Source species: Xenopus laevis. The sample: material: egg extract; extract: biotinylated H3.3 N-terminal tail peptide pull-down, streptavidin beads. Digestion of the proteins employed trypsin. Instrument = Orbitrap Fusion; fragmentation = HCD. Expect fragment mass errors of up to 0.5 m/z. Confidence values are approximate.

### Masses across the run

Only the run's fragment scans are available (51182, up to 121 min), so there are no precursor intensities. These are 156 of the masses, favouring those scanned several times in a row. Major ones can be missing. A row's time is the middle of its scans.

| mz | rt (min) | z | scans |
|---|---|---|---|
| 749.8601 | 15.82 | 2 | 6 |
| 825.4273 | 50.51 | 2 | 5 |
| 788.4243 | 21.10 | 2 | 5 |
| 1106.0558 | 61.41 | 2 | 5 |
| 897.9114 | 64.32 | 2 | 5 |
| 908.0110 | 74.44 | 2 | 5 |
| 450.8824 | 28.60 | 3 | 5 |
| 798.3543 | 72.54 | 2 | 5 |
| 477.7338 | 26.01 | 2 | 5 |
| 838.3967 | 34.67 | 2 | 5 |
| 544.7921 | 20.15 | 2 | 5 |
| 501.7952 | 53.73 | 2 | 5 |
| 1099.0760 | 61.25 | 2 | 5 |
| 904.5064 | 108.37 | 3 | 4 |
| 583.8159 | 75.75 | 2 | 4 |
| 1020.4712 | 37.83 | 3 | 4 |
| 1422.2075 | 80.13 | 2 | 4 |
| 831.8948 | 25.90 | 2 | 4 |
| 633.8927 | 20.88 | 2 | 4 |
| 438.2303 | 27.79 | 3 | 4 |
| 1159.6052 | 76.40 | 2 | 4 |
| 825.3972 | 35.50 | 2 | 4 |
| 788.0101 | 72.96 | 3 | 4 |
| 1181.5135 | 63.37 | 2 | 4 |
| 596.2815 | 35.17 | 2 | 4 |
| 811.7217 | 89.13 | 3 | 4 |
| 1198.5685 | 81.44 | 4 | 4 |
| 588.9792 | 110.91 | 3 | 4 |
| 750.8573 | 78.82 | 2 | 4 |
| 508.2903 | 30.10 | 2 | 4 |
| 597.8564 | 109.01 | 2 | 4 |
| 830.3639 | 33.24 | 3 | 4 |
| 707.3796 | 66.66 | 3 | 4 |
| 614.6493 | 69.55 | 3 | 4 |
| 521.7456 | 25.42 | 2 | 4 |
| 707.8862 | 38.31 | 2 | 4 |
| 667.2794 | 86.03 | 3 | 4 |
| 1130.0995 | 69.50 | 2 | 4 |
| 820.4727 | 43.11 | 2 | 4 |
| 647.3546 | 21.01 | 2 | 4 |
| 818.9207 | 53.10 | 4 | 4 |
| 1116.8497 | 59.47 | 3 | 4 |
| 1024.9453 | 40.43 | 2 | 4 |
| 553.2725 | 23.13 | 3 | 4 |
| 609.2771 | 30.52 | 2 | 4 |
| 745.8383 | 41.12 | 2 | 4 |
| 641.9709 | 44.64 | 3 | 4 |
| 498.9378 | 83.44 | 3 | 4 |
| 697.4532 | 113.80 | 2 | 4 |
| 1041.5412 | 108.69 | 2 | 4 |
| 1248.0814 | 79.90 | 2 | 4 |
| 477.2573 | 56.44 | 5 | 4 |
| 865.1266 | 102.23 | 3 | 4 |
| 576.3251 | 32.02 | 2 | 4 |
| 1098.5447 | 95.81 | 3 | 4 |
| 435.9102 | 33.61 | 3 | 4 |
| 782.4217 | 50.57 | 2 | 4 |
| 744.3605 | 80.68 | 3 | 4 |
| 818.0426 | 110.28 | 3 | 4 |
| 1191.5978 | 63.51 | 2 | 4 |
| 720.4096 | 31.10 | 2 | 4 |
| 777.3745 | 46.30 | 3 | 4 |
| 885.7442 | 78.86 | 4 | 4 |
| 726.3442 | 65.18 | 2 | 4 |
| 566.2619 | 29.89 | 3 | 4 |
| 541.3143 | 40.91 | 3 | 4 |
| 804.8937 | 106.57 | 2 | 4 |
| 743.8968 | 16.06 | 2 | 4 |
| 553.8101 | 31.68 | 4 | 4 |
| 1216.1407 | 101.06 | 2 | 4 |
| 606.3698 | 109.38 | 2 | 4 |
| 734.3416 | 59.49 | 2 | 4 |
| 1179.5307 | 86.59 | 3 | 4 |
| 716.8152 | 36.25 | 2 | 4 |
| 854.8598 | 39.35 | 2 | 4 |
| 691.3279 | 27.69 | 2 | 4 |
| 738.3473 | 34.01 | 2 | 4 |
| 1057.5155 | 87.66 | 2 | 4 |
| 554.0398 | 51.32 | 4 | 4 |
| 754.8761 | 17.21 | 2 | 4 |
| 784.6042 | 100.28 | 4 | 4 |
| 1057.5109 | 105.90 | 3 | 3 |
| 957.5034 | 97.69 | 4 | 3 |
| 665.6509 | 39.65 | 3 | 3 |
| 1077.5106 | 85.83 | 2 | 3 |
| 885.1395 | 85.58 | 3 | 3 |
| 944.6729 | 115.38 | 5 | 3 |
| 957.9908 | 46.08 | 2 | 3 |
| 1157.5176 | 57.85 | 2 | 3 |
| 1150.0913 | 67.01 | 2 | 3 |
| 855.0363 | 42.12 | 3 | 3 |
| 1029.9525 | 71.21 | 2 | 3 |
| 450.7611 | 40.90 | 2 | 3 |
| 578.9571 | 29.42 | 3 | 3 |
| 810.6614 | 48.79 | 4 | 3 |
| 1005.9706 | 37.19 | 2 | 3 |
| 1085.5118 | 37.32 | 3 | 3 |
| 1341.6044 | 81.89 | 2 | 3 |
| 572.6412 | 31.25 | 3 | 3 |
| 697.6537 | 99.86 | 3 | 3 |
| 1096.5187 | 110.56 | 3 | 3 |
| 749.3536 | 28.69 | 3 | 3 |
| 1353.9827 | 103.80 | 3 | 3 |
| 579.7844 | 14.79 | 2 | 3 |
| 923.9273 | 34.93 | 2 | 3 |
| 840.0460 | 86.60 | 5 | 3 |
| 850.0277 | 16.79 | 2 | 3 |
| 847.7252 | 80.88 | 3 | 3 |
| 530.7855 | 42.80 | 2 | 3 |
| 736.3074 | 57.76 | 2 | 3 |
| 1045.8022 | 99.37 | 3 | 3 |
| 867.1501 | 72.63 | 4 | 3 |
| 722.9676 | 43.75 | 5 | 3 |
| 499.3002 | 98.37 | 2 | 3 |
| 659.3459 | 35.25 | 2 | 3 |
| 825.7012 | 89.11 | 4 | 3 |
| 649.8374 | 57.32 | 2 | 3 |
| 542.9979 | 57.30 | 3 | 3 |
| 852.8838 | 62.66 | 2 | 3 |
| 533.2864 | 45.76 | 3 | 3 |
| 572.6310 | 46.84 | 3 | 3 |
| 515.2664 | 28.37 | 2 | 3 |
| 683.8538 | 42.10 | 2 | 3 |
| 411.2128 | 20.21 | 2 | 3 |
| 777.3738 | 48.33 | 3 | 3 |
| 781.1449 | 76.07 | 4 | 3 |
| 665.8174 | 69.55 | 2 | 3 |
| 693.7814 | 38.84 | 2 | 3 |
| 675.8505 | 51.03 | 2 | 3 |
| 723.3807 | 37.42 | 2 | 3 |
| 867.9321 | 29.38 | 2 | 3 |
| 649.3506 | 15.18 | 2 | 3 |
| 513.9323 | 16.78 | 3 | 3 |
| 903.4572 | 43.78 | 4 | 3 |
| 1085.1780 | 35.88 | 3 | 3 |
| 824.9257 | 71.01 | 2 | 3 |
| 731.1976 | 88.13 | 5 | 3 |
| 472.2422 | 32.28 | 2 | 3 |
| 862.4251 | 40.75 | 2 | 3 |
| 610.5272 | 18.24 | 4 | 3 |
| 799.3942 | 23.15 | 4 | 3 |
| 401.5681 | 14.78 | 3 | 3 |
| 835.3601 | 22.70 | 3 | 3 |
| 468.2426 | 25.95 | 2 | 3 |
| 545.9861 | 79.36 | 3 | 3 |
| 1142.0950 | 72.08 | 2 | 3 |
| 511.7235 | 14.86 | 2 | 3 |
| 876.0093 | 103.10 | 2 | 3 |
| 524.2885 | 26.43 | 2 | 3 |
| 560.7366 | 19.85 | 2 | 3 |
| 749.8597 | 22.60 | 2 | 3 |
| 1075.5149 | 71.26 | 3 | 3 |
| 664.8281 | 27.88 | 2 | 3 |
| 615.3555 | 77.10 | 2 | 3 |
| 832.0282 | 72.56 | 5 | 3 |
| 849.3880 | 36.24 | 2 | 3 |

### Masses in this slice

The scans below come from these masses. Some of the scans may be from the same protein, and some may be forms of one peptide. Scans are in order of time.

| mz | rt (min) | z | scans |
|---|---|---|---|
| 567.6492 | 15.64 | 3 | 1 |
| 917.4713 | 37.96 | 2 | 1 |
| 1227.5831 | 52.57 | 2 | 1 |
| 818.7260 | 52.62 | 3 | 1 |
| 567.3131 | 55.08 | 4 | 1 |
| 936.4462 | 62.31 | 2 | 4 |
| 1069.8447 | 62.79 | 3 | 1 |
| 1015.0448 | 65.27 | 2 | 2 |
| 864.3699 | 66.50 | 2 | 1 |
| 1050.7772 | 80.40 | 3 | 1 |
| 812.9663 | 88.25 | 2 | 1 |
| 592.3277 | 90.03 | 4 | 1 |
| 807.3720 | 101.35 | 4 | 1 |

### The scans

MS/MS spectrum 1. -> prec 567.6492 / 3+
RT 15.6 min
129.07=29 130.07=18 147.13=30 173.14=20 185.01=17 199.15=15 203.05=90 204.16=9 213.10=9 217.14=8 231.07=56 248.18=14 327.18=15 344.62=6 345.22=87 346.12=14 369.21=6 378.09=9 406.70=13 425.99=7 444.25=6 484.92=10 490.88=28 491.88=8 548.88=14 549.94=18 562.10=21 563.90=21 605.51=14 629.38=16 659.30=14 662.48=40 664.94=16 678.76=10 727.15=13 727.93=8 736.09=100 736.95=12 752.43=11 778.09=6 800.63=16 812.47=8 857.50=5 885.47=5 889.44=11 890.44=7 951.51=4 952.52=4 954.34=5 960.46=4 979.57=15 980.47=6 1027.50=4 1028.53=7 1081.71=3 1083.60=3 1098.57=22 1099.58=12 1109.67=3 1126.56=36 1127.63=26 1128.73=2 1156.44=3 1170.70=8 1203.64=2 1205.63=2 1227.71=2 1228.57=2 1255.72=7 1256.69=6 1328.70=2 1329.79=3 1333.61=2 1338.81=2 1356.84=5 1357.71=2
Peak assignments:
mz,ion
147.13,y1
248.18,y2
345.22,y3
173.14,y3^2
444.25,y4
812.47,y8
406.70,y8^2
548.88,y10^2
605.51,y11^2
662.48,y12^2
736.09,y13^2
800.63,y14^2
231.07,b2
378.09,b3
889.44,b7
629.38,b11^2
1356.84,b12
678.76,b12^2
778.09,b14^2
129.07,y1-H2O
327.18,y3-H2O
213.10,b2-H2O
1338.81,b12-H2O
203.05,a2
727.15,y13-H2O^2 or b13^2
890.44,b7+i
1357.71,b12+i
First choice: TEFNLRKPEAAVPTK (firm)
Protein: Intracellular hyaluronan-binding protein 4.L (habp4.L, Q6PB22)

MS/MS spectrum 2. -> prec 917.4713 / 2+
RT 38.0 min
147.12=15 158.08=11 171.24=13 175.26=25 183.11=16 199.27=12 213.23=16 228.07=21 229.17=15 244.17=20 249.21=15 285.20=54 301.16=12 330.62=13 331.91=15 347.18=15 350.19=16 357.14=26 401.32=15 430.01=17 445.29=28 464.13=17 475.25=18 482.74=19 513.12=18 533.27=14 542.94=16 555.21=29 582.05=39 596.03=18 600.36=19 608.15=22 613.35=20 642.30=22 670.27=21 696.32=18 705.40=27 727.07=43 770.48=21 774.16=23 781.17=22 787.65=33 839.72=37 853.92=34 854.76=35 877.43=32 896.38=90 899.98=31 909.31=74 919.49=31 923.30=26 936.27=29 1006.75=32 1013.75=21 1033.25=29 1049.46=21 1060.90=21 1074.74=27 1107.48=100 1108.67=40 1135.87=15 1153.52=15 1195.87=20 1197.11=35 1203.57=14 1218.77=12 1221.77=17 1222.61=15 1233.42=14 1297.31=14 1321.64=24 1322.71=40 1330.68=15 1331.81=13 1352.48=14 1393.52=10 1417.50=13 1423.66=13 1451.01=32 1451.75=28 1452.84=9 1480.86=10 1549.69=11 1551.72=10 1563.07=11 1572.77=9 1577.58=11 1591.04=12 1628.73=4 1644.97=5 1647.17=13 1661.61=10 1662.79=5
Peak assignments:
mz,ion
147.12,y1
244.17,y2
705.40,y6
877.43,y8
1006.75,y9
1107.48,y10
1321.64,y12
1451.01,y13
1549.69,y14
839.72,y15^2
285.20,b3
513.12,b5
475.25,y4-NH3
1203.57,y11-NH3
1572.77,b15-H2O
909.31,precursor-NH3^2
1108.67,y10+i
First choice: GVQVETITEGDGRTFPK (firm)
Protein: Peptidyl-prolyl cis-trans isomerase FKBP1A (fkbp1a, O42123)

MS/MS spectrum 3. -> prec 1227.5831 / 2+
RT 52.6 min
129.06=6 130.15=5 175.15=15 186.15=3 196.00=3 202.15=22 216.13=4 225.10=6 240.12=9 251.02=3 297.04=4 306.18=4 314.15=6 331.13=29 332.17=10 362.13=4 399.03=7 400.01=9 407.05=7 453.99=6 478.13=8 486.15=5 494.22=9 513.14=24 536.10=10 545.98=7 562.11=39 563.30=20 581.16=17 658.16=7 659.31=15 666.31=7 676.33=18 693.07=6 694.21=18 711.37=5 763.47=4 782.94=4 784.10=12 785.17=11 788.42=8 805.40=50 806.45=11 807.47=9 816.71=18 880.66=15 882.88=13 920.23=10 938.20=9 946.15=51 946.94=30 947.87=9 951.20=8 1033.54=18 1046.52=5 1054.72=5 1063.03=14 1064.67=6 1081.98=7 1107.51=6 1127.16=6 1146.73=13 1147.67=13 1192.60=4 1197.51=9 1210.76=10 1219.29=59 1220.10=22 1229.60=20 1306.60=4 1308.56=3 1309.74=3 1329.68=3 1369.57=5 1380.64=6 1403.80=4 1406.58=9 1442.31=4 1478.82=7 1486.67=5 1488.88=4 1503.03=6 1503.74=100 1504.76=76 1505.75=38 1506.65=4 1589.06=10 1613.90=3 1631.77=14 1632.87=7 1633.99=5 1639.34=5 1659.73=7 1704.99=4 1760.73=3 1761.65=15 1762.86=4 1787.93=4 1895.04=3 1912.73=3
Peak assignments:
mz,ion
175.15,y1
306.18,y2
805.40,y6
920.23,y7
1033.54,y8
1146.73,y9
1406.58,y11
1503.74,y12
1063.03,y17^2
1127.16,y18^2
202.15,b2
331.13,b3
494.22,b4
581.16,b5
694.21,b6
1308.56,b11
711.37,b12^2
659.31,y5-H2O
788.42,y6-NH3
1486.67,y12-NH3
1613.90,y13-H2O
314.15,b3-NH3
676.33,b6-H2O
1403.80,b12-H2O
666.31,a6
1631.77,y13 or b14-H2O
806.45,y6+i
1504.76,y12+i
First choice: SNEYSIEKPMEILDQDKQMR (firm)
Protein: Intracellular hyaluronan-binding protein 4.L (habp4.L, Q6PB22)

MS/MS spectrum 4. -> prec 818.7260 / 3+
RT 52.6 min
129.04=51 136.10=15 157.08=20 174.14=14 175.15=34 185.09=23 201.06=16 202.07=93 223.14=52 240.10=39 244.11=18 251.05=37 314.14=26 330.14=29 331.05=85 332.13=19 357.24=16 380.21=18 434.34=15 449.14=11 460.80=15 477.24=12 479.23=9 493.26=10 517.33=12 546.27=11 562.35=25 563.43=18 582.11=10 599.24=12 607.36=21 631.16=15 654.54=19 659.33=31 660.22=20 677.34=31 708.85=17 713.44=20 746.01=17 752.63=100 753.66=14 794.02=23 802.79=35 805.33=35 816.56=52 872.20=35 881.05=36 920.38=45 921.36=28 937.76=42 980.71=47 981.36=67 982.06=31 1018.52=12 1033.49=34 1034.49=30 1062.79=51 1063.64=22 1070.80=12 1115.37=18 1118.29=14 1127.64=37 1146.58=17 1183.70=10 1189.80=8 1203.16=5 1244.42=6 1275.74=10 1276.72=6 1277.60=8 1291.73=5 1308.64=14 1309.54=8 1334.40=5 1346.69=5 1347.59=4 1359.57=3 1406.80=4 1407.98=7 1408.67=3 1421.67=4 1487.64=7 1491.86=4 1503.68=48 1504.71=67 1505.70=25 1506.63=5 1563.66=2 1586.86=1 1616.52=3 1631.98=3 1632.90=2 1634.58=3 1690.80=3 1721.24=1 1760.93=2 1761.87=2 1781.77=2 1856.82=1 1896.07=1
The same neutral mass as scan 3, in a different charge state and at about the same time. Recurring here: scan 3's y1, y6, y7, y8, y9, y11, y12 and y17^2.
Peak assignments:
mz,ion
175.15,y1
434.34,y3
562.35,y4
677.34,y5
805.33,y6
920.38,y7
460.80,y7^2
1033.49,y8
517.33,y8^2
1146.58,y9
1275.74,y10
1406.80,y11
1503.68,y12
752.63,y12^2
1631.98,y13
816.56,y13^2
1760.93,y14
881.05,y14^2
937.76,y15^2
981.36,y16^2
1062.79,y17^2
708.85,y17^3
202.07,b2
331.05,b3
1308.64,b11
1421.67,b12
157.08,y1-H2O
659.33,y5-H2O
185.09,b2-NH3
314.14,b3-NH3
174.14,a2
654.54,y16^3 or b11^2
136.10,imm(Y)
921.36,y7+i
1276.72,y10+i
1309.54,b11+i
1632.90,y13+i
1761.87,y14+i
First choice: SNEYSIEKPMEILDQDKQMR (firm)
Protein: Intracellular hyaluronan-binding protein 4.L (habp4.L, Q6PB22)

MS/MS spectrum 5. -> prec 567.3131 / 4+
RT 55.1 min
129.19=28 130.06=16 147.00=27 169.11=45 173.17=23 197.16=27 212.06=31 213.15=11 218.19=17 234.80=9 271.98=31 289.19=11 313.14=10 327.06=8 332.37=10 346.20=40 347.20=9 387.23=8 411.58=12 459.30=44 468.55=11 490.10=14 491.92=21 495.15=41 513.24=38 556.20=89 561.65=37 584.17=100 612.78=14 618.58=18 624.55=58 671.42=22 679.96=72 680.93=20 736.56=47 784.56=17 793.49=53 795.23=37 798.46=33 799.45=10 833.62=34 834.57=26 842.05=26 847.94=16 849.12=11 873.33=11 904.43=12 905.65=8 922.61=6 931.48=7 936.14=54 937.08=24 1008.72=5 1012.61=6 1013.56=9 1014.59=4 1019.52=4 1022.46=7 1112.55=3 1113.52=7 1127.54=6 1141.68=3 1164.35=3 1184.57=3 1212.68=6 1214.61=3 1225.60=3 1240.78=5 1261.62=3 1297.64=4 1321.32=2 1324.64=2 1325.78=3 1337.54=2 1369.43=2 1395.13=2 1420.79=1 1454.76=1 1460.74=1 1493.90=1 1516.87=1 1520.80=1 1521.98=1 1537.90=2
Peak assignments:
mz,ion
147.00,y1
218.19,y2
289.19,y3
346.20,y4
459.30,y5
671.42,y7
931.48,y9
679.96,y13^2
736.56,y14^2
793.49,y15^2
842.05,y16^2
561.65,y16^3
271.98,b2
513.24,b5
584.17,b6
795.23,b8
618.58,b12^2
798.46,b15^2
847.94,b16^2
904.43,b17^2
1012.61,y10-H2O
1013.56,y10-NH3
784.56,y15-H2O^2
495.15,b5-H2O
129.19,a1 or y1-H2O
1014.59,y10-NH3+i
First choice: RDPGSAPNLGDRVPYVIIGAAK (firm)
Protein: DNA polymerase (pold1.L, Q642R8)

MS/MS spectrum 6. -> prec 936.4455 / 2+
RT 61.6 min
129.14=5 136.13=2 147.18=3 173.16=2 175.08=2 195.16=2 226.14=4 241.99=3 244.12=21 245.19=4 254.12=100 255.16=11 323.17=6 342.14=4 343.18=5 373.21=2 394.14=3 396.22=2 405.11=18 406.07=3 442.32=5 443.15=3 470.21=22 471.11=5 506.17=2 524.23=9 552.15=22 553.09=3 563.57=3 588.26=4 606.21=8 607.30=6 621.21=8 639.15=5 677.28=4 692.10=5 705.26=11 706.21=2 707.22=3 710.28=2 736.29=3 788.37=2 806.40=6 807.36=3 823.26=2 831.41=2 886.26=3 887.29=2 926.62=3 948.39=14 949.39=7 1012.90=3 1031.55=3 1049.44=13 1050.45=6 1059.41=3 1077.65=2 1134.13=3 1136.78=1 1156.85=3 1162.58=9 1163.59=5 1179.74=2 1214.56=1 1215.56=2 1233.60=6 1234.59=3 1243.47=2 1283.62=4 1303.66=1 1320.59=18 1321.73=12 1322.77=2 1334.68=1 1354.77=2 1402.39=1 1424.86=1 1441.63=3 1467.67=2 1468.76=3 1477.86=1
Peak assignments:
mz,ion
147.18,y1
710.28,y7
823.26,y8
1233.60,y12
396.22,b4
524.23,b5
639.15,b6
886.26,b9
1049.44,b10
1162.58,b11
129.14,y1-H2O
806.40,y8-NH3
1215.56,y12-H2O
506.17,b5-H2O
621.21,b6-H2O
1031.55,b10-H2O
136.13,imm(Y)
807.36,y8-NH3+i
1050.45,b10+i
1163.59,b11+i
1234.59,y12+i
First choice: AVKPKDCGSYLCCATNAK (good)
Protein: Mucosa-associated Lymphoid Tissue lymphoma translocation protein 1 (LOC108713005, A0A1L8GTG8)

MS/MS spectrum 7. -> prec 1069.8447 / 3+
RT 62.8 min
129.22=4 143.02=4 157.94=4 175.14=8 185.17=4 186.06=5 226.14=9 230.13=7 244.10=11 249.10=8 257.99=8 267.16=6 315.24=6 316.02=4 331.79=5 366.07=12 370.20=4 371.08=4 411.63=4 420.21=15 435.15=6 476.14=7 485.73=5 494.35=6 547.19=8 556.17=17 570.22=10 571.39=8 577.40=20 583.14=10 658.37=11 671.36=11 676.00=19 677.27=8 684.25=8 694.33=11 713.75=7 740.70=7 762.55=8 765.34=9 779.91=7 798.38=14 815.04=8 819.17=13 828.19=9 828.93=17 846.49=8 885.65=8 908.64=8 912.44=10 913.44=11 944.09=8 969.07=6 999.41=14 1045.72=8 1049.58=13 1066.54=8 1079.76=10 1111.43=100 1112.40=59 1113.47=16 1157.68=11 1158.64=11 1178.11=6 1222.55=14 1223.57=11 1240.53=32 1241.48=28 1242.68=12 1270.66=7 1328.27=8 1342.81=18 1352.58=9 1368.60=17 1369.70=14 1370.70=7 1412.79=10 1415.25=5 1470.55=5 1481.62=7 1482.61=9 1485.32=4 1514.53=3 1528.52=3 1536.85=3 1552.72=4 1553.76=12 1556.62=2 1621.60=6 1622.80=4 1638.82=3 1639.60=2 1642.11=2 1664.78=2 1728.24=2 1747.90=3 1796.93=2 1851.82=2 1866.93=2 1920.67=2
Peak assignments:
mz,ion
175.14,y1
420.21,y4
583.14,y5
684.25,y6
798.38,y7
913.44,y8
1111.43,y10
556.17,y10^2
1240.53,y11
1368.60,y12
1481.62,y13
1552.72,y14
1866.93,y17
267.16,b2
366.07,b3
494.35,b4
694.33,b6
765.34,b7
912.44,b8
999.41,b9
1157.68,b11
1270.66,b12
671.36,b13^2
244.10,y2-H2O
315.24,y3-H2O
1045.72,y20-H2O^2
249.10,b2-H2O
476.14,b4-H2O
677.27,b6-NH3
1638.82,b16-NH3
1222.55,y11-H2O or y23^2
1412.79,b14 or y27-H2O^2
1112.40,y10+i
1241.48,y11+i
1369.70,y12+i
First choice: EHVQTVAFSTGLAANEALQEPTDNTYSASR (firm)
Protein: Reticulon (XELAEV_18026089mg, A0A974HII8)

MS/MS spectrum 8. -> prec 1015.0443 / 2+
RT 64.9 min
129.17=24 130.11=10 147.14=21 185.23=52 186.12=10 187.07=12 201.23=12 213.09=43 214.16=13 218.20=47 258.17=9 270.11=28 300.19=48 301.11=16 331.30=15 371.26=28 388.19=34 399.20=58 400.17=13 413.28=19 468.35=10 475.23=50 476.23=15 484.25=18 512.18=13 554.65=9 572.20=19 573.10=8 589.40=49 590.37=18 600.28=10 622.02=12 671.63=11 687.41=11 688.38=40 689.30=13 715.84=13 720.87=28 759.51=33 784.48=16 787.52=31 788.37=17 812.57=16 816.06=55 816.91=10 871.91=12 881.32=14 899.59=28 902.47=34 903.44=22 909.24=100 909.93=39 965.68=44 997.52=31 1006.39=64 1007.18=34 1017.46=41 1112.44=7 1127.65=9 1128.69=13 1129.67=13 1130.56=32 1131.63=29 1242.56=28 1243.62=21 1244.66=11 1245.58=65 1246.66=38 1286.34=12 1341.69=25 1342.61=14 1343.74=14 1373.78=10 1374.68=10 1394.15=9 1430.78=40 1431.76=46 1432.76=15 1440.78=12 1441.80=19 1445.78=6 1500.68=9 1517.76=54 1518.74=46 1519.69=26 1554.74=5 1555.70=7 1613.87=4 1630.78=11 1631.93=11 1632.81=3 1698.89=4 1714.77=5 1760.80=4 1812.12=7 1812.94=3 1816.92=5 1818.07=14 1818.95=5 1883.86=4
Peak assignments:
mz,ion
147.14,y1
218.20,y2
331.30,y3
388.19,y4
475.23,y5
589.40,y6
688.38,y7
787.52,y8
902.47,y9
1017.46,y10
1130.56,y11
1245.58,y12
1373.78,y13
687.41,y13^2
1430.78,y14
715.84,y14^2
1517.76,y15
759.51,y15^2
1630.78,y16
816.06,y16^2
1816.92,y18
909.24,y18^2
965.68,y19^2
213.09,b2
270.11,b3
399.20,b4
512.18,b5
784.48,b8
899.59,b9
1127.65,b11
1242.56,b12
622.02,b12^2
1341.69,b13
1440.78,b14
720.87,b14^2
1554.74,b15
1698.89,b17
129.17,y1-H2O
572.20,y6-NH3
1112.44,y11-H2O
1500.68,y15-NH3
185.23,a2
484.25,a5
371.26,a4 or y4-NH3
1006.39,precursor-H2O^2
400.17,b4+i
476.23,y5+i
573.10,y6-NH3+i
590.37,y6+i
689.30,y7+i
788.37,y8+i
903.44,y9+i
1131.63,y11+i
1243.62,b12+i
1246.66,y12+i
1342.61,b13+i
1374.68,y13+i
1518.74,y15+i
1631.93,y16+i
First choice: VIGELSGKDLDDVVNSGLAK (firm)
Protein: Large ribosomal subunit protein P2 (XELAEV_18011978mg, A0A974HXZ6)

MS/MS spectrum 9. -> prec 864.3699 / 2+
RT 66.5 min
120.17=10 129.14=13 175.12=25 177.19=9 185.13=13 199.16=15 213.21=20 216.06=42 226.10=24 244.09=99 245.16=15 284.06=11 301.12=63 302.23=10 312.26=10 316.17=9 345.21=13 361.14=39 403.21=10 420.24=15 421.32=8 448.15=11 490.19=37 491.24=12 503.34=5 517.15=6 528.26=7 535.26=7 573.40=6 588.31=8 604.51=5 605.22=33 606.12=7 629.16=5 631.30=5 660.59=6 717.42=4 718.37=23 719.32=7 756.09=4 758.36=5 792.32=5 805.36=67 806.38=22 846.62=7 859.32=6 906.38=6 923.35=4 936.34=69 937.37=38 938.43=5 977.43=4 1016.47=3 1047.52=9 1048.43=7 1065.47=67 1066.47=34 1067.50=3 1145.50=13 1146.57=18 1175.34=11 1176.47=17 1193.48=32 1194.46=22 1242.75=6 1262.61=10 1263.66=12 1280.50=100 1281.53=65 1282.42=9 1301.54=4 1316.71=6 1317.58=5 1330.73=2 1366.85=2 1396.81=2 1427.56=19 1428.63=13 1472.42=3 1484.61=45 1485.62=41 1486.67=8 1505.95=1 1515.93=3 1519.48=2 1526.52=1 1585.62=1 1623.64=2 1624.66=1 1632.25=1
Peak assignments:
mz,ion
175.12,y1
361.14,y2
490.19,y3
605.22,y4
718.37,y5
805.36,y6
936.34,y7
1065.47,y8
1193.48,y9
1280.50,y10
1427.56,y11
1484.61,y12
244.09,b2
301.12,b3
448.15,b4
535.26,b5
792.32,b7
923.35,b8
1047.52,y8-H2O
1176.47,y9-NH3
226.10,b2-H2O
284.06,b3-NH3
517.15,b5-H2O
906.38,b8-NH3
216.06,a2
420.24,a4
588.31,y9-H2O^2 or y4-NH3
120.17,imm(F)
491.24,y3+i
606.12,y4+i
719.32,y5+i
806.38,y6+i
937.37,y7+i
1066.47,y8+i
1194.46,y9+i
1281.53,y10+i
1428.63,y11+i
1485.62,y12+i
First choice: NEGFSQEMSLDEWR (firm)
Protein: Intracellular hyaluronan-binding protein 4.L (habp4.L, Q6PB22)

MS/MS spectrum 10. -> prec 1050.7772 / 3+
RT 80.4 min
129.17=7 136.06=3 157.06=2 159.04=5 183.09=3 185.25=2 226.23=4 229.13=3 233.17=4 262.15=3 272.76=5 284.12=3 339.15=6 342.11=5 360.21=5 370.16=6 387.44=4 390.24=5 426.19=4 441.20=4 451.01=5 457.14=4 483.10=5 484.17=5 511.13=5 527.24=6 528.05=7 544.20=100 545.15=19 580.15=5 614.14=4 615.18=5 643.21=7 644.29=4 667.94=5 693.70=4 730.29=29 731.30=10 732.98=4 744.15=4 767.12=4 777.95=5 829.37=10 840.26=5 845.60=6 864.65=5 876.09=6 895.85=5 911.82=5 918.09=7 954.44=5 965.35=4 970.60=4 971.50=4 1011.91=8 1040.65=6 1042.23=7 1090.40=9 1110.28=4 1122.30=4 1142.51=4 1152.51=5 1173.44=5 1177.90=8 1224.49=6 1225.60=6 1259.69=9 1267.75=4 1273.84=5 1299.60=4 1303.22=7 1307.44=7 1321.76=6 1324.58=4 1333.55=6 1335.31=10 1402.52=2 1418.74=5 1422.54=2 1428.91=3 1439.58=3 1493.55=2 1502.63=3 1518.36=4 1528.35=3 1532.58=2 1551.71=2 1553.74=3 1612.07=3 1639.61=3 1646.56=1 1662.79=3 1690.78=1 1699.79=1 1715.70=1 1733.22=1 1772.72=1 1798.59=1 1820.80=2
Peak assignments: nothing assigned
First choice: unassigned

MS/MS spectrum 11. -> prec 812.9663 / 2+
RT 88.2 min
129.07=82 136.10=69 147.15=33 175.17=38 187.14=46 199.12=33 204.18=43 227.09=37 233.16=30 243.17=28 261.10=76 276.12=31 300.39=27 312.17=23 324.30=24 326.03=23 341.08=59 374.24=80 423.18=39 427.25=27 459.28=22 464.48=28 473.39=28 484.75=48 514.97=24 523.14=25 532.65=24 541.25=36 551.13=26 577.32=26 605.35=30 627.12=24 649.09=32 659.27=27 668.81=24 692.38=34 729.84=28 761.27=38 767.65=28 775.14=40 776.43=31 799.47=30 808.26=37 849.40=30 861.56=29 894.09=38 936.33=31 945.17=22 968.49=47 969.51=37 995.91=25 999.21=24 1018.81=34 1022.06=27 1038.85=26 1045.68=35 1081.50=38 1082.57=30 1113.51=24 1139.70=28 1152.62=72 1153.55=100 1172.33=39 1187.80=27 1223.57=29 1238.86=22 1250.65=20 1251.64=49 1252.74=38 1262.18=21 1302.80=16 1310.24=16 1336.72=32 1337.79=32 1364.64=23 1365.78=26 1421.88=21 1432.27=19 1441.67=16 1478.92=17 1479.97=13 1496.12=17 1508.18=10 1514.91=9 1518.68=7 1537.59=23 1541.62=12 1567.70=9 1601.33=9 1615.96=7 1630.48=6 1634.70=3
Peak assignments:
mz,ion
147.15,y1
204.18,y2
261.10,y3
374.24,y4
473.39,y5
1337.79,y13
692.38,b6
968.49,b8
484.75,b8^2
1081.50,b9
541.25,b9^2
1152.62,b10
1251.64,b11
1364.64,b12
1421.88,b13
1478.92,b14
129.07,y1-H2O
243.17,y3-H2O
423.18,a3
136.10,imm(Y)
969.51,b8+i
1082.57,b9+i
1252.74,b11+i
1479.97,b14+i
First choice: MRYVAAYLLAVLGGK (firm)
Protein: Large ribosomal subunit protein P2 (XELAEV_18011978mg, A0A974HXZ6)

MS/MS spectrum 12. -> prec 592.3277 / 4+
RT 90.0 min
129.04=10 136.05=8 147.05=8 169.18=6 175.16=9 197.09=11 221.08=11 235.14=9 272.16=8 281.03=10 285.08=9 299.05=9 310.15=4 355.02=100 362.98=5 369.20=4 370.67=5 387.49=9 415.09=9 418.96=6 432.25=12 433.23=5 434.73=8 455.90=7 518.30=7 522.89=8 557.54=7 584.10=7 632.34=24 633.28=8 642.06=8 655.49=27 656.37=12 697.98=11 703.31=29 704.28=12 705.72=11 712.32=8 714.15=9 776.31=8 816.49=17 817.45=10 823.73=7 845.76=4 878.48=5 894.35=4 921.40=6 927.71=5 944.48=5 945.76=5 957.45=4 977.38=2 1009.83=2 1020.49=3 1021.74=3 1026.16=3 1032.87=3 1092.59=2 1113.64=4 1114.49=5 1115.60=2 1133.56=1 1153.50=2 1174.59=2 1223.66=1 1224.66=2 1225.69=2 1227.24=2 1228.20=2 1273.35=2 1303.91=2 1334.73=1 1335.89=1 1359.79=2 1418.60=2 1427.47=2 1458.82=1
Peak assignments:
mz,ion
175.16,y1
387.49,y3
518.30,y4
632.34,y5
703.31,y6
816.49,y7
944.48,y8
285.08,b3
432.25,b4
1113.64,b10
557.54,b10^2
655.49,b12^2
712.32,b13^2
776.31,b14^2
169.18,b2-NH3
415.09,b4-NH3
433.23,b4+i
633.28,y5+i
704.28,y6+i
817.45,y7+i
First choice: KGVFPEPDKDPVIQIANMVLR (firm)
Protein: DNA polymerase (pold1.L, Q642R8)

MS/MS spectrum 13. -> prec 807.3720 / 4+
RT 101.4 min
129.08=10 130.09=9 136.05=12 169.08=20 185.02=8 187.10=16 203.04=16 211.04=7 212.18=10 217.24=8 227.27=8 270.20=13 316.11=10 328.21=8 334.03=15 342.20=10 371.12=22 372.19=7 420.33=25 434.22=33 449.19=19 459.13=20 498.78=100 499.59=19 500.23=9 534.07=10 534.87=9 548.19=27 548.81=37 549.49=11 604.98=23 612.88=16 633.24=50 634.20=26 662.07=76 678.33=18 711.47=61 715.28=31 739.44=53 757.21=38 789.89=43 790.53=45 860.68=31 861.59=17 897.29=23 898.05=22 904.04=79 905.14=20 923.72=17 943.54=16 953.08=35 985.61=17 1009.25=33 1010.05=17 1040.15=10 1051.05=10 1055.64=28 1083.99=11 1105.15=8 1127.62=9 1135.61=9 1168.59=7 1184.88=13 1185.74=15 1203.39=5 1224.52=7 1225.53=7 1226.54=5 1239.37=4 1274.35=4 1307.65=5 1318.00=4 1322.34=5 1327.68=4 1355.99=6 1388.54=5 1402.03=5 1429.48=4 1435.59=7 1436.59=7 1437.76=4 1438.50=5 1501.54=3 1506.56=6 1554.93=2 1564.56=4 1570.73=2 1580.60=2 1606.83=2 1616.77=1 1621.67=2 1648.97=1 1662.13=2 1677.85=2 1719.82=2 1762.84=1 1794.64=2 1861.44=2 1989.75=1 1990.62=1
Peak assignments:
mz,ion
203.04,y2
371.12,y4
897.29,y8
1224.52,y11
1435.59,y13
1506.56,y14
1621.67,y15
434.22,b7^2
498.78,b8^2
548.19,b9^2
604.98,b10^2
1322.34,b11
662.07,b11^2
711.47,b12^2
860.68,b15^2
739.44,b20^3
904.04,b24^3
953.08,b25^3
1009.25,b27^3
185.02,y2-H2O
500.23,y5-H2O
129.08,a1
633.24,y6 or b5
372.19,y4+i
1225.53,y11+i
1436.59,y13+i
First choice: REEAFPHEVINVLADAPNPDDPEDFPALA with a calcium ion in place of two protons (+37.947 Da) (unlocalised) (good)
Protein: Intracellular hyaluronan-binding protein 4.L (habp4.L, Q6PB22)

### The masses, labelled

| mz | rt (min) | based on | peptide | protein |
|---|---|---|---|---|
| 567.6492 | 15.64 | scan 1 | TEFNLRKPEAAVPTK | habp4.L |
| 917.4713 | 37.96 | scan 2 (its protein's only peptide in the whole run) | GVQVETITEGDGRTFPK | fkbp1a (rests on one peptide) |
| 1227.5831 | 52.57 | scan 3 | SNEYSIEKPMEILDQDKQMR | habp4.L |
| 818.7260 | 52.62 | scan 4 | SNEYSIEKPMEILDQDKQMR | habp4.L |
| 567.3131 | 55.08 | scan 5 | RDPGSAPNLGDRVPYVIIGAAK | pold1.L |
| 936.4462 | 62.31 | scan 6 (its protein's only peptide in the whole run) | AVKPKDCGSYLCCATNAK | Mucosa-associated Lymphoid Tissue lymphoma translocation protein 1 (A0A1L8GTG8) (rests on one peptide) |
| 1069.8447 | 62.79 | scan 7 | EHVQTVAFSTGLAANEALQEPTDNTYSASR | Reticulon (A0A974HII8) |
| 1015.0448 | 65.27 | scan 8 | VIGELSGKDLDDVVNSGLAK | Large ribosomal subunit protein P2 (A0A974HXZ6) |
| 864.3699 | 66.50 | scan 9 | NEGFSQEMSLDEWR | habp4.L |
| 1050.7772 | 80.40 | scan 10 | unknown | - |
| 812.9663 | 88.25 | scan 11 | MRYVAAYLLAVLGGK | Large ribosomal subunit protein P2 (A0A974HXZ6) |
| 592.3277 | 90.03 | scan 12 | KGVFPEPDKDPVIQIANMVLR | pold1.L |
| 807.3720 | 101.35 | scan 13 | REEAFPHEVINVLADAPNPDDPEDFPALA, carrying a calcium ion in place of two protons (+37.947 Da) at an undetermined site | habp4.L |

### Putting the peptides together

- Scans 1, 3, 4, 9 and 13: 4 peptides of Intracellular hyaluronan-binding protein 4.L (habp4.L, Q6PB22). These scans cover residues 166-185, 280-293, 303-317 and 376-404 of its 404 residues.
- Scans 5 and 12: 2 peptides of DNA polymerase (pold1.L, Q642R8). These scans cover residues 328-348 and 915-936 of its 1109 residues.
- Scans 8 and 11: 2 peptides of Large ribosomal subunit protein P2 (XELAEV_18011978mg, A0A974HXZ6). These scans cover residues 25-39 and 66-85 of its 135 residues.